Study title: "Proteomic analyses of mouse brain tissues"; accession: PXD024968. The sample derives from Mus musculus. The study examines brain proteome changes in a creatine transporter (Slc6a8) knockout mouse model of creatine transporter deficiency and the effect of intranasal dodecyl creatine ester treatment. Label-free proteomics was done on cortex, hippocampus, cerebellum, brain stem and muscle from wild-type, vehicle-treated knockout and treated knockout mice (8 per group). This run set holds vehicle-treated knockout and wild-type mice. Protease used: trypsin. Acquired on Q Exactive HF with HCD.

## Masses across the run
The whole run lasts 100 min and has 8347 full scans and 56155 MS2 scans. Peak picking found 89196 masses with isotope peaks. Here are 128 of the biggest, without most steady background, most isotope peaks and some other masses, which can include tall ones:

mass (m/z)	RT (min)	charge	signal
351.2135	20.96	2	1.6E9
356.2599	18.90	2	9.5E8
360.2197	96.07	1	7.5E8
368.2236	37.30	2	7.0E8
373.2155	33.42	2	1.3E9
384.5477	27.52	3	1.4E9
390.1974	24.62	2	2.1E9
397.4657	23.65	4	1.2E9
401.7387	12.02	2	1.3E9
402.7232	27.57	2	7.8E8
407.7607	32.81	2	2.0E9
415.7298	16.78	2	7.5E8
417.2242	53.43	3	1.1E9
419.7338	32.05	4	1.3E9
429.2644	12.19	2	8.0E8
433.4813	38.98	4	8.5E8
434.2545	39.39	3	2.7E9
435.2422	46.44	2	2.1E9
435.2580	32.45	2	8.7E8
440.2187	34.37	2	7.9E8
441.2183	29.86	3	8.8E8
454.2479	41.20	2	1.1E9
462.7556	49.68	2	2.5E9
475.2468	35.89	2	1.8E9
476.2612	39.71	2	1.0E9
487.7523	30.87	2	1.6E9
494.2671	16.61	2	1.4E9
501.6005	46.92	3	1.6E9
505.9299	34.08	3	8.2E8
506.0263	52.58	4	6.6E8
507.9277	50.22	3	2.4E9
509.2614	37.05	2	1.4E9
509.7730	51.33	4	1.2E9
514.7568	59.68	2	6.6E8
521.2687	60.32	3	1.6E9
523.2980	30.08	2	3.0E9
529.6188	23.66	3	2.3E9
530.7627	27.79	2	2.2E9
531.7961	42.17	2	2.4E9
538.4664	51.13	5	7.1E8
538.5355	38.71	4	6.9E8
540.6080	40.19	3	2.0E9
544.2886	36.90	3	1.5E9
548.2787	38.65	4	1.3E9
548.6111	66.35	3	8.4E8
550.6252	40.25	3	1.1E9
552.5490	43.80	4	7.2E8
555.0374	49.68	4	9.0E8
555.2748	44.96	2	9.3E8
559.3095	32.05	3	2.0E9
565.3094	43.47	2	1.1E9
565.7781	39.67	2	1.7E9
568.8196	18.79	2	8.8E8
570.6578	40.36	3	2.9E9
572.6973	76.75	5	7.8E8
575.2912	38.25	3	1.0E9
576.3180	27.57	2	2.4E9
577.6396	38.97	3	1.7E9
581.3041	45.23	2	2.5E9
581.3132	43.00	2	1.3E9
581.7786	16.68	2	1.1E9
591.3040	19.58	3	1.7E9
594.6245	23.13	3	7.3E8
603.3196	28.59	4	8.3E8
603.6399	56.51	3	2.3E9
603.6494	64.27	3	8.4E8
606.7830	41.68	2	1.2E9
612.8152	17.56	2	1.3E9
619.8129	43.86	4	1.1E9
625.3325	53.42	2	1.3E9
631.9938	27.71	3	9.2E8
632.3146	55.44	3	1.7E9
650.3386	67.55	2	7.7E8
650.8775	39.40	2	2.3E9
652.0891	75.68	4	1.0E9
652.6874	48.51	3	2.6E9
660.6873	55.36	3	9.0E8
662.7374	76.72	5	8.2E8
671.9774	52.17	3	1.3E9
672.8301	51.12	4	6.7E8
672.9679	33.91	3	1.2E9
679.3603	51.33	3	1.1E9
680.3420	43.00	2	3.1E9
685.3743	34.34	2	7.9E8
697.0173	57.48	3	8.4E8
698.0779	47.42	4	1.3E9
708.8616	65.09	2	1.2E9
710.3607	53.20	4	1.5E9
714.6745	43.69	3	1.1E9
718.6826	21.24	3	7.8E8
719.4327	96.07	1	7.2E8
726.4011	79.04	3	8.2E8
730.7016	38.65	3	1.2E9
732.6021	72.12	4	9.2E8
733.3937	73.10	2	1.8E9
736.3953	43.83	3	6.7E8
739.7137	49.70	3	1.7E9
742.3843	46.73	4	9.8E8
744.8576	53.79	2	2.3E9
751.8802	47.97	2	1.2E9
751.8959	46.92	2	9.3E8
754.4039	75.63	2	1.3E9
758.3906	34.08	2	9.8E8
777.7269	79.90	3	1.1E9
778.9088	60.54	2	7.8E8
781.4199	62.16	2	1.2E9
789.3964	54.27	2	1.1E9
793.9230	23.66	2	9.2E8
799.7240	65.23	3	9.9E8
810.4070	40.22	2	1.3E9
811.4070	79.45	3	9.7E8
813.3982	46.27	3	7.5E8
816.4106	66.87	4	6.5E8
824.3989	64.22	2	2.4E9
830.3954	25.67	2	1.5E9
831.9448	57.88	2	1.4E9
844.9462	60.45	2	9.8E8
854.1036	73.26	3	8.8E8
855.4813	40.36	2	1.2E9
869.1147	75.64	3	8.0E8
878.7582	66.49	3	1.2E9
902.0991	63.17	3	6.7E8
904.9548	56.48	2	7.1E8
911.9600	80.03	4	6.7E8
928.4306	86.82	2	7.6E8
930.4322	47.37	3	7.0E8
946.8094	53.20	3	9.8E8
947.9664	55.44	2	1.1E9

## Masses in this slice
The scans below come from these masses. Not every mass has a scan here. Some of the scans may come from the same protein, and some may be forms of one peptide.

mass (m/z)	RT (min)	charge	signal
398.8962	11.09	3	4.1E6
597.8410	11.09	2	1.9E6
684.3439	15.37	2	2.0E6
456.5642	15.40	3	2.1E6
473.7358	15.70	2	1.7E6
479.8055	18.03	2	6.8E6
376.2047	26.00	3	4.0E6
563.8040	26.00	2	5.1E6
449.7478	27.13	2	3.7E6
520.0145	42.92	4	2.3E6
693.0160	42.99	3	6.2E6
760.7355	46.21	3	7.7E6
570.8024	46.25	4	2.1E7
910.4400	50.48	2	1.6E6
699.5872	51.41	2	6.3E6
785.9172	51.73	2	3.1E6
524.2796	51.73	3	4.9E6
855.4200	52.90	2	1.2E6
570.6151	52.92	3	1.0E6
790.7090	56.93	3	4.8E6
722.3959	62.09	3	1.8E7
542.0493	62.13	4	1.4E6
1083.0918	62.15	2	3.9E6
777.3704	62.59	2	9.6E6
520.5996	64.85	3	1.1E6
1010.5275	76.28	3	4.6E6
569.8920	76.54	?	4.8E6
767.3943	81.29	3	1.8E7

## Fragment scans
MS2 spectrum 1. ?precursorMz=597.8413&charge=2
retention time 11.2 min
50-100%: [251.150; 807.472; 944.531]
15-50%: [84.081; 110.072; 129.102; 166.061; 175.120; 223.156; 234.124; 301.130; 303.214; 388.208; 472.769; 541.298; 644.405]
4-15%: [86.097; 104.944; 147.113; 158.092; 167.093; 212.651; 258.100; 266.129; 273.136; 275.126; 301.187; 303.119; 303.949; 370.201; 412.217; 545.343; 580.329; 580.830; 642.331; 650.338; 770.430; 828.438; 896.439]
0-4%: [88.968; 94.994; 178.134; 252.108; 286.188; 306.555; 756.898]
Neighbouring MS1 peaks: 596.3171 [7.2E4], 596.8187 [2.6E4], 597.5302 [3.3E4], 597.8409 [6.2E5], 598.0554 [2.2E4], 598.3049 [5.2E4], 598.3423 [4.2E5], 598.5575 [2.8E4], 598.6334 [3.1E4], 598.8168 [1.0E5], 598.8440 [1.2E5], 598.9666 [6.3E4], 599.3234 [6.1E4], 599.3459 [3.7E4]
Fragment ions: y1 +R (175.120) | y2 +K (303.214) | y4 +IE (545.343) | y5 +V (644.405) | y6 +Y (807.472) | y7 +H (944.531) | y7(2+) (472.769) | y8(2+) +H (541.298) | b2 +IH (251.150) | b3 +H (388.208) | b5 +YV (650.338) | y1-NH3 (158.092) | y2-NH3 (286.188) | b3-H2O (370.201) | a2 (223.156) | int HY-CO (273.136) | int HH (275.126) | int HY (301.130) | immonium K-NH3 (84.081) | immonium L/I (86.097) | immonium H (110.072)
Best match: IHHYVIEKR
Reliability: confident, 99%
Other candidates: n/a
Protein: Titin (Ttn, A2ASS6)

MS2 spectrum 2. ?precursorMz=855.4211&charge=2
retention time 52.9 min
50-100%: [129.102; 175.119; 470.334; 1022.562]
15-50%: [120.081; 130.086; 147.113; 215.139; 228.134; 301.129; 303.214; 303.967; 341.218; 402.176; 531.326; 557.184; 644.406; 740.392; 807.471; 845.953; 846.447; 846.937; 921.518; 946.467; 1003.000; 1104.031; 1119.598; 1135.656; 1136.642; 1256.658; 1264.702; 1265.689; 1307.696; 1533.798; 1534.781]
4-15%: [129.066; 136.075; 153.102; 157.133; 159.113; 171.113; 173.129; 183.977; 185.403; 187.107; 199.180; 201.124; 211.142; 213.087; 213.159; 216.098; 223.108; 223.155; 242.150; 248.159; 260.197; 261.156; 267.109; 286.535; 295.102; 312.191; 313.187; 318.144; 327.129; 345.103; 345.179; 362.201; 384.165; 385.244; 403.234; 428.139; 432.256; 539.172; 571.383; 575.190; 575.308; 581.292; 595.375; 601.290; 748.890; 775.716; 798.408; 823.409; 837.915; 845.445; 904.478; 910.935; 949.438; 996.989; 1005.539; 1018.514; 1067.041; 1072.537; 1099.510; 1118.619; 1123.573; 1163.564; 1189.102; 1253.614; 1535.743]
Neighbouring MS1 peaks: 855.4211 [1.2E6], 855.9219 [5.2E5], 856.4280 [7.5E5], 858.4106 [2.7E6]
Fragment ions: y1 +R (175.119) | y2 +K (303.214) | y3 +E (432.256) | y4 +V (531.326) | y5 +I (644.406) | y6 +Y (807.471) | y7 +N (921.518) | y8 +T (1022.562) | y9 +I (1135.656) | y10 +E (1264.702) | y13(2+) +GGT (740.392) | b4 (345.103) | b6 +TE (575.190) | b14 (1535.743) | y7-NH3 (904.478) | y8-NH3 (1005.539) | y9-NH3 (1118.619) | b5-H2O (428.139) | b6-H2O (557.184) | int GGT (216.098) | immonium Y (136.075)
Best match: DDGGTEITNYIVEKR
Reliability: confident, 99%
Other candidates: n/a
Protein: Titin (Ttn, A2ASS6)

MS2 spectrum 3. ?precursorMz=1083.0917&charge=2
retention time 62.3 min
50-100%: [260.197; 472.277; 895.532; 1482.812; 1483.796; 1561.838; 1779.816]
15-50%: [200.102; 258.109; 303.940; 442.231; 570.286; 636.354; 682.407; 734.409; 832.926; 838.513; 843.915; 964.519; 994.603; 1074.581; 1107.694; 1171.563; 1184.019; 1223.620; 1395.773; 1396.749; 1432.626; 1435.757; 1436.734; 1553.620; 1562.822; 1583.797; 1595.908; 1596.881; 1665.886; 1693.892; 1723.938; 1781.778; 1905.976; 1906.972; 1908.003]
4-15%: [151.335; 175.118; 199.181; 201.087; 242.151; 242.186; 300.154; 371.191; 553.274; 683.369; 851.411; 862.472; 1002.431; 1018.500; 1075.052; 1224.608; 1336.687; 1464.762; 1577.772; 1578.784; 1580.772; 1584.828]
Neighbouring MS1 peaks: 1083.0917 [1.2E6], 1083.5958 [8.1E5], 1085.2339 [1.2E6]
Fragment ions: y2 +IK (260.197) | y4 +PD (472.277) | y6 +PL (682.407) | y7 +R (838.513) | y8 +G (895.532) | y9 +V (994.603) | y10 +I (1107.694) | y12 +C(cam)Q (1395.773) | y13 +S (1482.812) | y14 +L (1595.908) | y15 +Q (1723.938) | y15(2+) (862.472) | b3 +LGE (300.154) | b4 +A (371.191) | b5 +A (442.231) | b6 +Q (570.286) | b7 +L (683.369) | b11 (1171.563) | b14 +VGR (1483.796) | b16 +PL (1693.892) | b18 +PD (1905.976) | y2-H2O (242.186) | b15-H2O (1562.822) | p-NH3(2+) (1074.581) | int AQ (200.102) | int EA (201.087) | int QL (242.151) | int GEA (258.109) | b18+i (1906.972)
Best match: LGEAAQLSC(cam)QIVGRPLPDIK
Reliability: confident, 99%
Other candidates: n/a
Protein: Titin (Ttn, A2ASS6)

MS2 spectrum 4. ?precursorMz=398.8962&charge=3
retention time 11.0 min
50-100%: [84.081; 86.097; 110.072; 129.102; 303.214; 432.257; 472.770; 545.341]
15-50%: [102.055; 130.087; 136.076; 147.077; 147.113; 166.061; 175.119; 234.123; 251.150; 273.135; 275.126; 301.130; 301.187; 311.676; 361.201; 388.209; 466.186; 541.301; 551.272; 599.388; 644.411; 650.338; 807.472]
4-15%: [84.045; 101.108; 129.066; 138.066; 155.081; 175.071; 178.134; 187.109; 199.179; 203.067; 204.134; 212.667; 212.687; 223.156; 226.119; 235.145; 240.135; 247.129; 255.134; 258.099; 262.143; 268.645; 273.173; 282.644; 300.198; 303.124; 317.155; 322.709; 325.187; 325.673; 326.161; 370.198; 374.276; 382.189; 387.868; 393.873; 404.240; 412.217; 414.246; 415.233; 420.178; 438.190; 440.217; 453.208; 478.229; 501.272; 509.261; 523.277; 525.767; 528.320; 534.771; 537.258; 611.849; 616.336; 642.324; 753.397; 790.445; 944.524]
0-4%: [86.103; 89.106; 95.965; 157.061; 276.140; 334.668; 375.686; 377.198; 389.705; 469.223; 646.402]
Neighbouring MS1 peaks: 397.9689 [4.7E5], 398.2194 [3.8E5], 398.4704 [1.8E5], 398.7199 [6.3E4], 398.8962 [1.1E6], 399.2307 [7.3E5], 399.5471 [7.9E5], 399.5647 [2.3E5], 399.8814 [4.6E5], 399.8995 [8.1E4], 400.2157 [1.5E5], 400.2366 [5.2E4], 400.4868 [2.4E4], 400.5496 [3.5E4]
The same neutral mass as scan 1, in a different charge state and at about the same time. Recurring here: scan 1's y1, y2, y4, y5, y6, y7, y7(2+) and y8(2+).
Fragment ions: y1 +R (175.119) | y2 +K (303.214) | y3 +E (432.257) | y4 +I (545.341) | y4(2+) (273.173) | y5 +V (644.411) | y5(2+) (322.709) | y6 +Y (807.472) | y6(2+) (404.240) | y7 +H (944.524) | y7(2+) (472.770) | y8(2+) +H (541.301) | y8(3+) (361.201) | b2 +IH (251.150) | b3 +H (388.209) | b4 +Y (551.272) | b4(2+) (276.140) | b5 +V (650.338) | b5(2+) (325.673) | y3-H2O (414.246) | y3-NH3 (415.233) | y4-NH3 (528.320) | y6-NH3 (790.445) | b3-H2O (370.198) | a2 (223.156) | a4 (523.277) | int HH-CO (247.129) | int HY-CO (273.135) | int HH (275.126) | int HY (301.130) | int HHY (438.190) | int HHYV (537.258) | immonium E-H2O (84.045) | immonium K-NH3 (84.081) | immonium L/I (86.097) | immonium K (101.108) | immonium E (102.055) | immonium H (110.072) | immonium Y (136.076)
Best match: IHHYVIEKR
Reliability: confident, 99%
Other candidates: n/a
Protein: Titin (Ttn, A2ASS6)

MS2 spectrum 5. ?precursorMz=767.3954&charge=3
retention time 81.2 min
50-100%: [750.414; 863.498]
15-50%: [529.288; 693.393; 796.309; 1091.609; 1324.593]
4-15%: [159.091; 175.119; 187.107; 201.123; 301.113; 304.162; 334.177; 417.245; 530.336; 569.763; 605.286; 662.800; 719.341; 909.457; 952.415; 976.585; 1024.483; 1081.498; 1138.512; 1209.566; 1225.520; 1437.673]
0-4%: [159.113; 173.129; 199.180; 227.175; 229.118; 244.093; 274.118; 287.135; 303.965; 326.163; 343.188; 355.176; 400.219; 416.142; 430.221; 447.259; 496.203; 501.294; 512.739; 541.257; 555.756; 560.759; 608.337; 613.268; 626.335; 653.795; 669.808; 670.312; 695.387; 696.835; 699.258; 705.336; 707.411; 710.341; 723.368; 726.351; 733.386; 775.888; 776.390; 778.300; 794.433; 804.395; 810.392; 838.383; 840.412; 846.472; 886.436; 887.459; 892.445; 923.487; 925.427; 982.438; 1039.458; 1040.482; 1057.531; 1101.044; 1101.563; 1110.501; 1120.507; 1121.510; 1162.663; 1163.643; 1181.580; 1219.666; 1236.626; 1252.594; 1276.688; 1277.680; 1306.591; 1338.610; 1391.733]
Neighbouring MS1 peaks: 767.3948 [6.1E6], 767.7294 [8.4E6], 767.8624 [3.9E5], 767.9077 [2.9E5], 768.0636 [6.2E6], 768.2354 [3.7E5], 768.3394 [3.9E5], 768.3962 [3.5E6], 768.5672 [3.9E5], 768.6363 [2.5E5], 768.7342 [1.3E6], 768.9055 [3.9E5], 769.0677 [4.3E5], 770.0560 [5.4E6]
Fragment ions: y1 +R (175.119) | y2 +E (304.162) | y3 +L (417.245) | y5 +YI (693.393) | y6 +G (750.414) | y7 +L (863.498) | y8 +I (976.585) | y9 +D (1091.609) | y11 +GA (1219.666) | y12 +G (1276.688) | y19(2+) (1057.531) | y20(2+) +S (1101.044) | b2 +VS (187.107) | b4 +WR (529.288) | b5 +P (626.335) | b7 +PA (794.433) | b8 +D (909.457) | b9 +D (1024.483) | b10 +G (1081.498) | b10(2+) (541.257) | b11(2+) +G (569.763) | b12 +A (1209.566) | b12(2+) (605.286) | b13 +D (1324.593) | b13(2+) (662.800) | b14 +I (1437.673) | b14(2+) (719.341) | b15(2+) +L (775.888) | b16(2+) +G (804.395) | y2-NH3 (287.135) | y3-NH3 (400.219) | y6-NH3 (733.386) | y7-NH3 (846.472) | b3-H2O (355.176) | b11-H2O (1120.507) | b11-NH3 (1121.510) | b11-H2O(2+) (560.759) | b13-H2O (1306.591) | b13-H2O(2+) (653.795) | b14-H2O(2+) (710.341) | a2 (159.113) | a4 (501.294) | int IL-CO (199.180) | int DI-CO (201.123) | int IL (227.175) | int DI (229.118) | int GAD (244.093) | int SW (274.118) | int DGGA (301.113) | int LGY (334.177) | int WR (343.188) | int SWR (430.221) | int ILGY (447.259) | int PPADD (496.203) | immonium W (159.091) | b15(2+)+i (776.390)
Best match: VSWRPPADDGGADILGYILER
Reliability: confident, 99%
Other candidates: n/a
Protein: Titin (Ttn, A2ASS6)

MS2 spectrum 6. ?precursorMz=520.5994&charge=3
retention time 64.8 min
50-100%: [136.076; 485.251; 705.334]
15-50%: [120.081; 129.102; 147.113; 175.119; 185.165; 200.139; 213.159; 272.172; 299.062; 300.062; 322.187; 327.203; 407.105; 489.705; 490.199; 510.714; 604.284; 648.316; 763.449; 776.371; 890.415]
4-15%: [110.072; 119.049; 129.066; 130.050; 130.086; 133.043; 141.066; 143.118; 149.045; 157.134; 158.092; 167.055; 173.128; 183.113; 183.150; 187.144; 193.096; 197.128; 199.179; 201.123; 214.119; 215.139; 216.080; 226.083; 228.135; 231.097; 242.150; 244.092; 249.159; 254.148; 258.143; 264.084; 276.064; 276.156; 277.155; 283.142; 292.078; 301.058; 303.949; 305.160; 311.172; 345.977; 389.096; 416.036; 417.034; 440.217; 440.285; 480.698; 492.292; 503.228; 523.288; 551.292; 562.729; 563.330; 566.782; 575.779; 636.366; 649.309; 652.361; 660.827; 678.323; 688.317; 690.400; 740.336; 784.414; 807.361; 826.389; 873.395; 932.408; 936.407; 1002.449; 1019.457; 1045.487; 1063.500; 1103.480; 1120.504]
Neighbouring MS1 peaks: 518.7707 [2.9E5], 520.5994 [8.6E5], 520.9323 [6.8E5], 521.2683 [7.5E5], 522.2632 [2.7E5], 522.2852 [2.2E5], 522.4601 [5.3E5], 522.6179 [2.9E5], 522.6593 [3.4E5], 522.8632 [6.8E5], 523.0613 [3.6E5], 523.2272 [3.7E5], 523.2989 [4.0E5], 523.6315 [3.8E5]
Fragment ions: y1 +R (175.119) | y2 +F (322.187) | y3 +Y (485.251) | y4 +Y (648.316) | y5 +G (705.334) | y6 +A (776.371) | y7 +N (890.415) | y8 +E (1019.457) | y9 +T (1120.504) | b2 +IV (213.159) | b3 +N (327.203) | b4 +L (440.285) | b7 +TEN (784.414) | y1-NH3 (158.092) | y2-NH3 (305.160) | y7-NH3 (873.395) | y9-NH3 (1103.480) | b6-H2O (652.361) | a2 (185.165) | int AG (129.066) | int LT-CO (187.144) | int LT-H2O (197.128) | int NL-CO (200.139) | int VN (214.119) | int LT (215.139) | int EN-H2O (226.083) | int NL (228.135) | int TE (231.097) | int EN (244.092) | immonium F (120.081) | immonium Y (136.076)
Best match: IVNLTENAGYYFR
Reliability: confident, 99%
Other candidates: n/a
Protein: Titin (Ttn, A2ASS6)

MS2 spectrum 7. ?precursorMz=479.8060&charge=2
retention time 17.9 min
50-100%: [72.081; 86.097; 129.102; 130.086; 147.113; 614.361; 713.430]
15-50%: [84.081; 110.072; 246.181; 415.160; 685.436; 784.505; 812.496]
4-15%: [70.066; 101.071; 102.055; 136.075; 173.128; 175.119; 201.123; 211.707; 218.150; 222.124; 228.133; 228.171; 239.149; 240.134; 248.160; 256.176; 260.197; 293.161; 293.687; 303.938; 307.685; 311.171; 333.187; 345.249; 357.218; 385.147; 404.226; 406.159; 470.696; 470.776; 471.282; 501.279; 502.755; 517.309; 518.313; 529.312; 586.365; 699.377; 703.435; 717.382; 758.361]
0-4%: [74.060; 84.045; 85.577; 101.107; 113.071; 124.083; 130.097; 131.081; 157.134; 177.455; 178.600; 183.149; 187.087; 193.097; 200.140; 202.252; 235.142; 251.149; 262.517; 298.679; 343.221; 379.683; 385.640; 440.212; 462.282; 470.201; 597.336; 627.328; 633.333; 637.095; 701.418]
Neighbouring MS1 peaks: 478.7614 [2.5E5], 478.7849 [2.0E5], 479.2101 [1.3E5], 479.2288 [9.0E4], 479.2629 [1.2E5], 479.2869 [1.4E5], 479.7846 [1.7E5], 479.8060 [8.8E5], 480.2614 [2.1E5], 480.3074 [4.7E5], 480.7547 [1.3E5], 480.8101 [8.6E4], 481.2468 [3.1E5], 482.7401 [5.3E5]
Fragment ions: y1 +K (147.113) | y2 +V (246.181) | y3 +V (345.249) | y7 (703.435) | b2 +VR (256.176) | b5 +GTS (501.279) | b6 +L (614.361) | b6(2+) (307.685) | b7 +V (713.430) | b7(2+) (357.218) | b8 +V (812.496) | y1-H2O (129.102) | y1-NH3 (130.086) | y2-H2O (228.171) | b2-NH3 (239.149) | b6-NH3 (597.336) | b6-H2O(2+) (298.679) | a6 (586.365) | a7 (685.436) | a8 (784.505) | int SL-CO (173.128) | int SL (201.123) | immonium V (72.081) | immonium T (74.060) | immonium K-NH3 (84.081) | immonium L/I (86.097) | immonium K (101.107)
Best match: VRGTSLVVK
Reliability: probable, 95%
Other candidates: n/a
Protein: Titin (Ttn, A2ASS6)

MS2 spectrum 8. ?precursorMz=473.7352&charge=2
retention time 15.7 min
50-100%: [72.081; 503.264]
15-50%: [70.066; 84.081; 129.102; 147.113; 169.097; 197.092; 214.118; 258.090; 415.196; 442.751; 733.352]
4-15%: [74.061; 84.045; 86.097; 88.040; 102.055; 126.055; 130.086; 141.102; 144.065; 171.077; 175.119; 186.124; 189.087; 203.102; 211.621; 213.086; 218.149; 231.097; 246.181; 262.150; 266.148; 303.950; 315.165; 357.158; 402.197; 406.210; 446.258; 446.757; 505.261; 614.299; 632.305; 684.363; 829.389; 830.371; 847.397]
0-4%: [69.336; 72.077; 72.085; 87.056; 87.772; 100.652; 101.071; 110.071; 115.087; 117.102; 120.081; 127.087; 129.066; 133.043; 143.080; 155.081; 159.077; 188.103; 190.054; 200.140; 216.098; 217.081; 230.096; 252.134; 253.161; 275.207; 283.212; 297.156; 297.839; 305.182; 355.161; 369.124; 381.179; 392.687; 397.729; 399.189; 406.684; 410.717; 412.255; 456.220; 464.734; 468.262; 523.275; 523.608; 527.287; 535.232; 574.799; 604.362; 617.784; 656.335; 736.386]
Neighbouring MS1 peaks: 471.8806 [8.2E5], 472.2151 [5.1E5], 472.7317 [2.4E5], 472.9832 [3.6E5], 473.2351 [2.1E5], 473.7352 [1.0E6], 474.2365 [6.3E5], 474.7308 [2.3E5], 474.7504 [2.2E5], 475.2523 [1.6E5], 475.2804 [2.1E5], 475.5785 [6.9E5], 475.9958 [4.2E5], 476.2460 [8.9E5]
Fragment ions: y1 +K (147.113) | y2 +V (246.181) | y3 +C(cam) (406.210) | y4 +P (503.264) | y4(2+) (252.134) | y5 +E (632.305) | y6 +T (733.352) | y7 +N (847.397) | b2 +VN (214.118) | b3 +T (315.165) | y1-H2O (129.102) | y1-NH3 (130.086) | y5-H2O (614.299) | y7-H2O (829.389) | y7-NH3 (830.371) | y7-H2O(2+) (415.196) | b2-NH3 (197.092) | b3-H2O (297.156) | a2 (186.124) | p-H2O(2+) (464.734) | int NT-CO (188.103) | int TE-CO (203.102) | int TE-H2O (213.086) | int NT (216.098) | int PC(cam)-CO (230.096) | int TE (231.097) | int PC(cam) (258.090) | int PC(cam)V (357.158) | immonium P (70.066) | immonium V (72.081) | immonium T (74.061) | immonium E-H2O (84.045) | immonium K-NH3 (84.081) | immonium N (87.056) | immonium E (102.055) | immonium C(cam) (133.043)
Best match: VNTEPC(cam)VK
Reliability: confident, 99%
Other candidates: n/a
Protein: Titin (Ttn, A2ASS6)

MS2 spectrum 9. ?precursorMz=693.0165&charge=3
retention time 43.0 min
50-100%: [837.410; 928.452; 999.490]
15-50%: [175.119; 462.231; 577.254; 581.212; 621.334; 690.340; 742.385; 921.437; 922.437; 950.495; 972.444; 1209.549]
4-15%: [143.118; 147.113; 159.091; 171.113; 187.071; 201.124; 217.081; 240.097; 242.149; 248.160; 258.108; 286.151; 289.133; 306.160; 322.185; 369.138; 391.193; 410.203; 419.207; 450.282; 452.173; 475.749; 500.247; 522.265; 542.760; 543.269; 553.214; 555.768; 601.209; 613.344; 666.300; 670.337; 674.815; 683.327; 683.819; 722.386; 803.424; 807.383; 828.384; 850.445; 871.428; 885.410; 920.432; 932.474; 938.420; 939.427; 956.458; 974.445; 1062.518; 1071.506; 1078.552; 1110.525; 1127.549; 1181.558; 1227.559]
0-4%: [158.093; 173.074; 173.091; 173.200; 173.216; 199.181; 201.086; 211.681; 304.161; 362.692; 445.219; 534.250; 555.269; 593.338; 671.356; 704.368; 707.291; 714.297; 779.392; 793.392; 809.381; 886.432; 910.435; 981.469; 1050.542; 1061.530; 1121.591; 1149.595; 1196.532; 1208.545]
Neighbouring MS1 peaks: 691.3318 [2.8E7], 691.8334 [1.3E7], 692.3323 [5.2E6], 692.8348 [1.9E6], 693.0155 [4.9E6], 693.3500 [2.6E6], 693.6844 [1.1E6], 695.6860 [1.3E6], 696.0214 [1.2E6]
Fragment ions: y1 +R (175.119) | y2 +F (322.185) | y3 +K (450.282) | y4 +Y (613.344) | y5 +E (742.385) | y6 +E (871.428) | y7 +G (928.452) | y8 +A (999.490) | y8(2+) (500.247) | y9 +Q (1127.549) | y15(2+) (910.435) | b4 (522.265) | b5 +V (621.334) | b6 +T (722.386) | b7 +D (837.410) | b7(2+) (419.207) | b8 +L (950.495) | b8(2+) (475.749) | b9 +Q (1078.552) | b10 +A (1149.595) | y1-NH3 (158.093) | y5-H2O(2+) (362.692) | y8-H2O (981.469) | y9-NH3 (1110.525) | y9-H2O(2+) (555.269) | y9-NH3(2+) (555.768) | b6-H2O (704.368) | b7-H2O(2+) (410.203) | b8-H2O (932.474) | b9-NH3 (1061.530) | a5 (593.338) | a10 (1121.591) | int GE (187.071) | int TV (201.124) | int TD (217.081) | int AGE-H2O (240.097) | int LQ (242.149) | int AGE (258.108)
Best match: TRYTVTDLQAGEEYKFR
Reliability: confident, 99%
Other candidates: n/a
Protein: Titin (Ttn, A2ASS6)

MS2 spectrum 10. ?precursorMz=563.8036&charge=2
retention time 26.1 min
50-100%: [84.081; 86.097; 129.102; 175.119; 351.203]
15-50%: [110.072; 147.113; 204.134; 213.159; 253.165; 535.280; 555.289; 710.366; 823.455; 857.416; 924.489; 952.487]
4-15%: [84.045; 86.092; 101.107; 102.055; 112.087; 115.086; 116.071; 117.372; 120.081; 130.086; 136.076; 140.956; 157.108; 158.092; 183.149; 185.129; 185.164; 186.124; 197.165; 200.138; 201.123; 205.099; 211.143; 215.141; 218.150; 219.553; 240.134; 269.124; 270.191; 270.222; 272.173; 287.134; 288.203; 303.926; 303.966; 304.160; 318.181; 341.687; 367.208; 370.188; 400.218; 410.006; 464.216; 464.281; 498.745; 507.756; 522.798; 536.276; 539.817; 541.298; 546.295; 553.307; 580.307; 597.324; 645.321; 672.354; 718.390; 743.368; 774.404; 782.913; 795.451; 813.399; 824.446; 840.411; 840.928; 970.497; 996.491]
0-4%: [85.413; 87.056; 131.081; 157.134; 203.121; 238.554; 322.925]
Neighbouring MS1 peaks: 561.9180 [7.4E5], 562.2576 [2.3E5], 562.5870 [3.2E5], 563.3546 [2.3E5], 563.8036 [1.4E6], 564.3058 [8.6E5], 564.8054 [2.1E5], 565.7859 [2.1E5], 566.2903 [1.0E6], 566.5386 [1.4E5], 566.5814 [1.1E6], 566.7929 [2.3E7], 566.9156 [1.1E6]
Fragment ions: y1 +R (175.119) | y2 +E (304.160) | y4 +YL (580.307) | y5 +Y (743.368) | y6 +N (857.416) | b2 +IR (270.191) | b5 +NYY (710.366) | b6 +L (823.455) | b7 +E (952.487) | y1-H2O (157.108) | y1-NH3 (158.092) | y2-NH3 (287.134) | y3-NH3 (400.218) | y7-NH3 (996.491) | y7-NH3(2+) (498.745) | b2-NH3 (253.165) | b3-NH3 (367.208) | a6 (795.451) | a7 (924.489) | p-NH3(2+) (555.289) | immonium E-H2O (84.045) | immonium L/I (86.097) | immonium N (87.056) | immonium E (102.055) | immonium R-NH3 (112.087) | immonium Y (136.076)
Best match: IRNYYLER
Reliability: confident, 99%
Other candidates: n/a
Protein: Titin (Ttn, A2ASS6)

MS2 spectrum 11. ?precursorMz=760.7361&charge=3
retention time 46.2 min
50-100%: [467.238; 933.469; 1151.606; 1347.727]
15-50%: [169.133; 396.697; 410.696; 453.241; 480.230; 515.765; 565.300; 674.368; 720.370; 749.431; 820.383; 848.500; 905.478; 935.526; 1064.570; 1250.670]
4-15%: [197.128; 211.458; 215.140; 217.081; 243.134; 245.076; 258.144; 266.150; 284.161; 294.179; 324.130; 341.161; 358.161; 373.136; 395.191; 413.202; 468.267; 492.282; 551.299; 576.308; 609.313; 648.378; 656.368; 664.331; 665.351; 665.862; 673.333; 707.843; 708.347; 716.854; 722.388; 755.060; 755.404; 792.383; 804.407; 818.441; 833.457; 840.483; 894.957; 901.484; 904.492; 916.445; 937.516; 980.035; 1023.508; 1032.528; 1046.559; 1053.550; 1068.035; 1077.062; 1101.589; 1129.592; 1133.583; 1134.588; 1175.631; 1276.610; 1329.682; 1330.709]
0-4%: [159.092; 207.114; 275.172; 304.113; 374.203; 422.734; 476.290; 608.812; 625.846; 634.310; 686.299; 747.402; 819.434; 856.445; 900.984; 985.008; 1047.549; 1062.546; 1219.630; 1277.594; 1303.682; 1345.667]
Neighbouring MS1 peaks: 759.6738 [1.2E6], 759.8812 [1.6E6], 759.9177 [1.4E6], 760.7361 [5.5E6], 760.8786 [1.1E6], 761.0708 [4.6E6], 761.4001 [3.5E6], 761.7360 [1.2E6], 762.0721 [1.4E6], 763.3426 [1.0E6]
Fragment ions: y2 +FK (294.179) | y4 +PT (492.282) | y5 +R (648.378) | y6 +T (749.431) | y7 +V (848.500) | y8 +S (935.526) | y8(2+) (468.267) | y9 +E (1064.570) | y10 +S (1151.606) | y10(2+) (576.308) | y11 +V (1250.670) | y11(2+) (625.846) | y12 +P (1347.727) | y12(2+) (674.368) | y16(2+) (900.984) | b3 +DAH (324.130) | b4 +R (480.230) | b6 +PG (634.310) | b7 +W (820.383) | b7(2+) (410.696) | b8 +L (933.469) | b8(2+) (467.238) | b9(2+) +P (515.765) | b10 +V (1129.592) | b10(2+) (565.300) | b11(2+) +S (608.812) | b12 +E (1345.667) | b12(2+) (673.333) | b13(2+) +S (716.854) | b16(2+) +VTR (894.957) | y9-H2O (1046.559) | y10-H2O (1133.583) | y10-NH3 (1134.588) | y12-NH3 (1330.709) | y12-NH3(2+) (665.862) | y13-NH3(2+) (722.388) | b8-NH3 (916.445) | b12-H2O(2+) (664.331) | b13-H2O(2+) (707.843) | b13-NH3(2+) (708.347) | b18-H2O(2+) (985.008) | a8 (905.478) | a10 (1101.589) | p-NH3(3+) (755.060) | int PV-CO (169.133) | int PV (197.128) | int SE (217.081) | int PVS-H2O (266.150) | int PVS (284.161) | int SES (304.113) | int PGW (341.161) | int PVSE (413.202) | int PGWLP (551.299) | immonium W (159.092) | b11(2+)+i (609.313) | y16(2+)+i (901.484)
Best match: DAHRPGWLPVSESVTRPTFK
Reliability: confident, 99%
Other candidates: n/a
Protein: Titin (Ttn, A2ASS6)
Probably mixed in: IEDEQALGM(ox)QLQK [z=2] - b2 (243.134) | y2 (275.172) | b3 (358.161) | b6 (686.299) | y6 (720.370) | y7 (833.457) | y8 (904.492)

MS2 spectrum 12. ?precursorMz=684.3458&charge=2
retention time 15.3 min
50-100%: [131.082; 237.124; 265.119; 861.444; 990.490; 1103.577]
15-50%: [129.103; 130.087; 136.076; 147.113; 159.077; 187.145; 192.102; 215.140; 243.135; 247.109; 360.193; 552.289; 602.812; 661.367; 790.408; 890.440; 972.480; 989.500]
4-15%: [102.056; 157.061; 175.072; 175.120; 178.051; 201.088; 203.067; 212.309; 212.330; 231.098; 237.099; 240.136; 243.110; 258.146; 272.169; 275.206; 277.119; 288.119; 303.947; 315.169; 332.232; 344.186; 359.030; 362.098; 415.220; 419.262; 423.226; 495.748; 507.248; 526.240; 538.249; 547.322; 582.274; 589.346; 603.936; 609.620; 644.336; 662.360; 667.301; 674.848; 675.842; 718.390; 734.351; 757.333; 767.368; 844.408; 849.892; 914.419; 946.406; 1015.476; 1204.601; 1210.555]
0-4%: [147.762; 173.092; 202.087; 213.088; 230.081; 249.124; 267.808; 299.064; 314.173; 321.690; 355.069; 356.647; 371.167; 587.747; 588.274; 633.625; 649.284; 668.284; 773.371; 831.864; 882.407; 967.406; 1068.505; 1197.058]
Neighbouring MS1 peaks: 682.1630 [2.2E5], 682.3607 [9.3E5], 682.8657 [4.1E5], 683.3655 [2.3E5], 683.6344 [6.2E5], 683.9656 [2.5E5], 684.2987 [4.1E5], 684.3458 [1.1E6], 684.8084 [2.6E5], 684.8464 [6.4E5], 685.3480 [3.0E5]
Fragment ions: y1 +K (147.113) | y2 +K (275.206) | y3 +G (332.232) | y4 +S (419.262) | y5 +Q (547.322) | y6 +N (661.367) | y7 +E (790.408) | y8 +A (861.444) | y9 +E (990.490) | y9(2+) (495.748) | y10 +I (1103.577) | y10(2+) (552.289) | y11(2+) +T (602.812) | b2 +YT (265.119) | b4 +IE (507.248) | y1-H2O (129.103) | y1-NH3 (130.087) | y6-NH3 (644.336) | y7-NH3 (773.371) | y8-NH3 (844.408) | y9-H2O (972.480) | b2-H2O (247.109) | b3-H2O (360.193) | a2 (237.124) | int EA-CO (173.092) | int TI-CO (187.145) | int EA (201.088) | int TI (215.140) | int NQ (243.110) | int IE (243.135) | int IEA (314.173) | int TIE (344.186) | int TIEA (415.220) | immonium E (102.056) | immonium Y (136.076)
Best match: YTIEAENQSGKK
Reliability: confident, 99%
Other candidates: n/a
Protein: Titin (Ttn, A2ASS6)

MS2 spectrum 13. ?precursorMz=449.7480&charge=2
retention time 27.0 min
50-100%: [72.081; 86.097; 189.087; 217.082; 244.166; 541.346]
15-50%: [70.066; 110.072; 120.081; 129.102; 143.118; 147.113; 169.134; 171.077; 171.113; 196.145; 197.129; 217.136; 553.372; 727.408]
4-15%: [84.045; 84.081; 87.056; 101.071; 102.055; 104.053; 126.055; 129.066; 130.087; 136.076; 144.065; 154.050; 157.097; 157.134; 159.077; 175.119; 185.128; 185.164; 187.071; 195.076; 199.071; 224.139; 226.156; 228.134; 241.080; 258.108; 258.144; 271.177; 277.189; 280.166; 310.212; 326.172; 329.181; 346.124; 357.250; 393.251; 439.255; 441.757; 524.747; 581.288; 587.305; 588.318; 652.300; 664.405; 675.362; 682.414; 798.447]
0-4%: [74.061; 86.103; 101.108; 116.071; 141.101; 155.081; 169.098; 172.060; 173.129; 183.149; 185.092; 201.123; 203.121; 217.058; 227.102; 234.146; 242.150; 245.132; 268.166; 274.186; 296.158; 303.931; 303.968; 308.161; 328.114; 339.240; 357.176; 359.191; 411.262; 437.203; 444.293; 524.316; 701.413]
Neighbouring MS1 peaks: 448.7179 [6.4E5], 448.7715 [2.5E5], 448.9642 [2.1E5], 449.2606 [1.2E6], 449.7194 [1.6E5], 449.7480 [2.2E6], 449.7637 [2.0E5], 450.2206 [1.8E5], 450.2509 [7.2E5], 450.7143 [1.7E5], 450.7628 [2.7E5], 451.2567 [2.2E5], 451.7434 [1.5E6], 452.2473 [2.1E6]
Fragment ions: y1 +K (147.113) | y2 +P (244.166) | y3 +I (357.250) | y5 +PV (553.372) | y5(2+) (277.189) | y6 +E (682.414) | b2 +SE (217.082) | b3 +E (346.124) | y1-H2O (129.102) | y1-NH3 (130.087) | y2-H2O (226.156) | y3-H2O (339.240) | y6-H2O (664.405) | b2-H2O (199.071) | b3-H2O (328.114) | a2 (189.087) | int PV-CO (169.134) | int PV (197.129) | int EP (227.102) | int EPV-H2O (308.161) | int PVI (310.212) | int EPV (326.172) | int EPVI (439.255) | immonium P (70.066) | immonium V (72.081) | immonium E-H2O (84.045) | immonium K-NH3 (84.081) | immonium L/I (86.097) | immonium K (101.108) | immonium E (102.055)
Best match: SEEPVIPK
Reliability: confident, 99%
Other candidates: n/a
Protein: Titin (Ttn, A2ASS6)

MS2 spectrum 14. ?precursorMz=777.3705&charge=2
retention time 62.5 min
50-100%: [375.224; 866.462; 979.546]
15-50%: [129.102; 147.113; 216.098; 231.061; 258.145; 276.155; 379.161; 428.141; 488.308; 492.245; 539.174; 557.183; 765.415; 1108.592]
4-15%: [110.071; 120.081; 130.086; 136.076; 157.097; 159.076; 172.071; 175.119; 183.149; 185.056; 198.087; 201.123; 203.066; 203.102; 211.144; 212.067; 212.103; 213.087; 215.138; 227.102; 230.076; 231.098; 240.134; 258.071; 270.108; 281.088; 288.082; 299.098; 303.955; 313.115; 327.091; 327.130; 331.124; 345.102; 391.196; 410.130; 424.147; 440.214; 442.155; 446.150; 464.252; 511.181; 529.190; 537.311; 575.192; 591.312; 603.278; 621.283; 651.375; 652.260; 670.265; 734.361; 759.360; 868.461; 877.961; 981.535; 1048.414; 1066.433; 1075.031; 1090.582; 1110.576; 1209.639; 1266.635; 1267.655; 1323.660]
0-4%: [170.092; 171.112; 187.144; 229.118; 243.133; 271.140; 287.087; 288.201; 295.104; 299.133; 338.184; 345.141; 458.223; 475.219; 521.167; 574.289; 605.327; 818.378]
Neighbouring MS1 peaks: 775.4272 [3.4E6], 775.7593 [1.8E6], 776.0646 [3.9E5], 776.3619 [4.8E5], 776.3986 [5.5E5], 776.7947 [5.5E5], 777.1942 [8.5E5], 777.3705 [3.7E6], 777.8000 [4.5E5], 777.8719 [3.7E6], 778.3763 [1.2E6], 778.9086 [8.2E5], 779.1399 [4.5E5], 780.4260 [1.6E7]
Against scan 2, this peptide measures about 156.10 Da lighter. Recurring here: scan 2's b4 and b6. Moved by the same mass: scan 2's y2 to 147.113 (y1 here), y3 to 276.155 (y2 here), y4 to 375.224 (y3 here), y5 to 488.308 (y4 here), y6 to 651.375 (y5 here).
Fragment ions: y1 +K (147.113) | y2 +E (276.155) | y3 +V (375.224) | y4 +I (488.308) | y5 +Y (651.375) | y6 +N (765.415) | y7 +T (866.462) | y8 +I (979.546) | y9 +E (1108.592) | y10 +T (1209.639) | y10(2+) (605.327) | b2 +DD (231.061) | b3 +G (288.082) | b4 +G (345.102) | b5 +T (446.150) | b6 +E (575.192) | b10 (1066.433) | y1-H2O (129.102) | y1-NH3 (130.086) | y2-H2O (258.145) | y9-H2O (1090.582) | b4-H2O (327.091) | b5-H2O (428.141) | b6-H2O (557.183) | b7-H2O (670.265) | b10-H2O (1048.414) | a2 (203.066) | int GT (159.076) | int IT-CO (187.144) | int TN-H2O (198.087) | int VE-CO (201.123) | int TE-CO (203.102) | int TE-H2O (213.087) | int IT (215.138) | int TN (216.098) | int VE (229.118) | int DGG (230.076) | int TE (231.098) | int EI (243.133) | int DGGT (331.124) | int GGTE (345.141) | int TNY (379.161) | int NYI (391.196) | int EITN (458.223) | int ITNY (492.245) | immonium Y (136.076)
Best match: DDGGTEITNYIVEK
Reliability: confident, 99%
Other candidates: n/a
Protein: Titin (Ttn, A2ASS6)

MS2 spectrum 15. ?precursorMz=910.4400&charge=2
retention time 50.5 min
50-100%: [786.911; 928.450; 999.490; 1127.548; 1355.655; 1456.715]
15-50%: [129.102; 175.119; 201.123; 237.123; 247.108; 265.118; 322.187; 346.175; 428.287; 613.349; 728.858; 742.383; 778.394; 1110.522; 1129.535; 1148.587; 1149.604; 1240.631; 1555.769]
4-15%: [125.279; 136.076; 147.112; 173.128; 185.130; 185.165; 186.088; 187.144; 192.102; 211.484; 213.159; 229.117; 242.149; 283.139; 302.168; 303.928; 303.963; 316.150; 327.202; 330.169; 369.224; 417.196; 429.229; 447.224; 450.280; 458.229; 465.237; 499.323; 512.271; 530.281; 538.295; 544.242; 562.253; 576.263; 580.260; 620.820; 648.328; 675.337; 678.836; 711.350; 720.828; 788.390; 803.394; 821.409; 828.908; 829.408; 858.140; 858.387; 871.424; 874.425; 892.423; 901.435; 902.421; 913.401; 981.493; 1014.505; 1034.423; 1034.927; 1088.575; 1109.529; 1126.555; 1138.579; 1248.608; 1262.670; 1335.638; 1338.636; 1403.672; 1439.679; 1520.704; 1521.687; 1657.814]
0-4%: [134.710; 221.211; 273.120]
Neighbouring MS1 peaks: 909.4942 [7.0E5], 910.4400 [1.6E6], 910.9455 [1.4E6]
Relative to scan 9, this peptide measures about 257.16 Da lighter. The peaks in common include that scan's y2, y3, y4, y5, y6, y7, y8 and y9. Shifted by that mass: scan 9's b7 to 580.260 (b5 here).
Fragment ions: y1 +R (175.119) | y2 +F (322.187) | y3 +K (450.280) | y4 +Y (613.349) | y5 +E (742.383) | y6 +E (871.424) | y7 +G (928.450) | y8 +A (999.490) | y9 +Q (1127.548) | y10 +L (1240.631) | y10(2+) (620.820) | y11 +D (1355.655) | y12 +T (1456.715) | y12(2+) (728.858) | y13 +V (1555.769) | y13(2+) (778.394) | y14(2+) +T (828.908) | b2 +YT (265.118) | b4 +VT (465.237) | b5 +D (580.260) | b7 +LQ (821.409) | y8-H2O (981.493) | y9-H2O (1109.529) | y9-NH3 (1110.522) | y11-NH3 (1338.636) | y12-NH3 (1439.679) | b2-H2O (247.108) | b3-H2O (346.175) | b4-H2O (447.224) | b5-H2O (562.253) | b6-H2O (675.337) | b7-H2O (803.394) | b8-H2O (874.425) | a2 (237.123) | p-H2O(2+) (901.435) | int TV-CO (173.128) | int TV (201.123) | int DL (229.117) | int LQ (242.149) | int TVT (302.168) | int VTD (316.150) | int TVTD (417.196) | immonium Y (136.076) | y14(2+)+i (829.408)
Best match: YTVTDLQAGEEYKFR
Reliability: probable, 90%
Other candidates: n/a
Protein: Titin (Ttn, A2ASS6)

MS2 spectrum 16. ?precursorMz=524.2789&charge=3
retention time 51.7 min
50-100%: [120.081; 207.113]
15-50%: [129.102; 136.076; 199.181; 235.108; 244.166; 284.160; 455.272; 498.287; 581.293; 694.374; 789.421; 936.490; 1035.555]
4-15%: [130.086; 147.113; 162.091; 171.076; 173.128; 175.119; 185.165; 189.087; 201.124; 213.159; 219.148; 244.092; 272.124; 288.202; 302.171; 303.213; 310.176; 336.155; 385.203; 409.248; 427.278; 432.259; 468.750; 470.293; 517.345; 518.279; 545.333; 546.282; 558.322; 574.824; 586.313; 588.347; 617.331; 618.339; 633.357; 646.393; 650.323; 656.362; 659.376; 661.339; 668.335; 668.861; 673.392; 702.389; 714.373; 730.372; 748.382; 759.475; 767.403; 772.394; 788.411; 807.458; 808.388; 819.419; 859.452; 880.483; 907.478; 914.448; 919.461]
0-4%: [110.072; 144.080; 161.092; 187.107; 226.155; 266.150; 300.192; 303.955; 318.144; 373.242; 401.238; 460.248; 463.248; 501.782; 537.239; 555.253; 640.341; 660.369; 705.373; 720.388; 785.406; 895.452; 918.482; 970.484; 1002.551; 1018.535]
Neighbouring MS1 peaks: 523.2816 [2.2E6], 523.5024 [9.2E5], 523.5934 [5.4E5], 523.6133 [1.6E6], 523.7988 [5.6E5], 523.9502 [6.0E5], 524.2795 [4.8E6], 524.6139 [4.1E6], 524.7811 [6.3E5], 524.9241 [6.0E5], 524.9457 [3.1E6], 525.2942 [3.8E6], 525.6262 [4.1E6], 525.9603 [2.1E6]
Fragment ions: y1 +K (147.113) | y2 +R (303.213) | y3 +E (432.259) | y5 +GV (588.347) | y6 +N (702.389) | y7 +S (789.421) | y8 +F (936.490) | y8(2+) (468.750) | y9 +V (1035.555) | y9(2+) (518.279) | y10(2+) +L (574.824) | y11(2+) +S (618.339) | y12(2+) +T (668.861) | b2 +SF (235.108) | b3 +T (336.155) | y1-H2O (129.102) | y1-NH3 (130.086) | y7-NH3 (772.394) | y8-H2O (918.482) | y8-NH3 (919.461) | y9-NH3 (1018.535) | b3-H2O (318.144) | b6-H2O (617.331) | a2 (207.113) | int TS-CO (161.092) | int TS-H2O (171.076) | int SL-CO (173.128) | int LV-CO (185.165) | int TS (189.087) | int SL (201.124) | int LV (213.159) | int TSL-H2O (284.160) | int SLV (300.192) | int TSL (302.171) | int TSLV (401.238) | immonium F (120.081)
Best match: SFTSLVFSNGVERK
Reliability: confident, 99%
Other candidates: n/a
Protein: Titin (Ttn, A2ASS6)
Probably mixed in: RANLMQAEIEELR [z=3] - y1 (175.119) | y2 (288.202) | b4 (455.272) | b5 (586.313) | y5 (659.376) | b6 (714.373) | b7 (785.406) | y6 (788.411) | y7 (859.452) | b8 (914.448)

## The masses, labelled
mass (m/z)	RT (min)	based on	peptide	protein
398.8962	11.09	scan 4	IHHYVIEKR	Ttn
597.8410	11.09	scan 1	IHHYVIEKR	Ttn
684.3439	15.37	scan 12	YTIEAENQSGKK	Ttn
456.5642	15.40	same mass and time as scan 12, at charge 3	YTIEAENQSGKK	Ttn
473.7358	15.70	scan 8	VNTEPC(cam)VK	Ttn
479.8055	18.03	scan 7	VRGTSLVVK	Ttn
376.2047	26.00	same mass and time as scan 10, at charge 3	IRNYYLER	Ttn
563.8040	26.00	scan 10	IRNYYLER	Ttn
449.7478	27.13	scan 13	SEEPVIPK	Ttn
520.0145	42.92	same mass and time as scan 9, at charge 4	TRYTVTDLQAGEEYKFR	Ttn
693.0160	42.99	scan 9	TRYTVTDLQAGEEYKFR	Ttn
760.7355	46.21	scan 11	DAHRPGWLPVSESVTRPTFK	Ttn
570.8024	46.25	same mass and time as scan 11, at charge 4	DAHRPGWLPVSESVTRPTFK	Ttn
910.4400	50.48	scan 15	YTVTDLQAGEEYKFR	Ttn
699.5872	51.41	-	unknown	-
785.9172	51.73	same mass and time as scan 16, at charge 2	SFTSLVFSNGVERK	Ttn
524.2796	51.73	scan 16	SFTSLVFSNGVERK	Ttn
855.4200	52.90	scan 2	DDGGTEITNYIVEKR	Ttn
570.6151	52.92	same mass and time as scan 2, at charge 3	DDGGTEITNYIVEKR	Ttn
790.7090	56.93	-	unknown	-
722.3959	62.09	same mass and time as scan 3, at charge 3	LGEAAQLSC(cam)QIVGRPLPDIK	Ttn
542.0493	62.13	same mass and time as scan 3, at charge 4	LGEAAQLSC(cam)QIVGRPLPDIK	Ttn
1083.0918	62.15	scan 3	LGEAAQLSC(cam)QIVGRPLPDIK	Ttn
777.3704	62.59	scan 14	DDGGTEITNYIVEK	Ttn
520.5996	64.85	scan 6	IVNLTENAGYYFR	Ttn
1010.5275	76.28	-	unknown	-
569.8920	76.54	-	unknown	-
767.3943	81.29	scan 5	VSWRPPADDGGADILGYILER	Ttn

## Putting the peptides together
- Scans 1, 2, 3, 4, 5, 6, 7, 8, 9, 10, 11, 12, 13, 14, 15 and 16: 15 peptides of Titin (Ttn, A2ASS6). These scans cover residues 30092-30116, 30269-30277, 30556-30570, 31304-31315, 31662-31681, 32036-32056, 32071-32079, 32105-32112, 32335-32354, 32574-32586, 32645-32652 and 32870-32883 of its 35213 residues.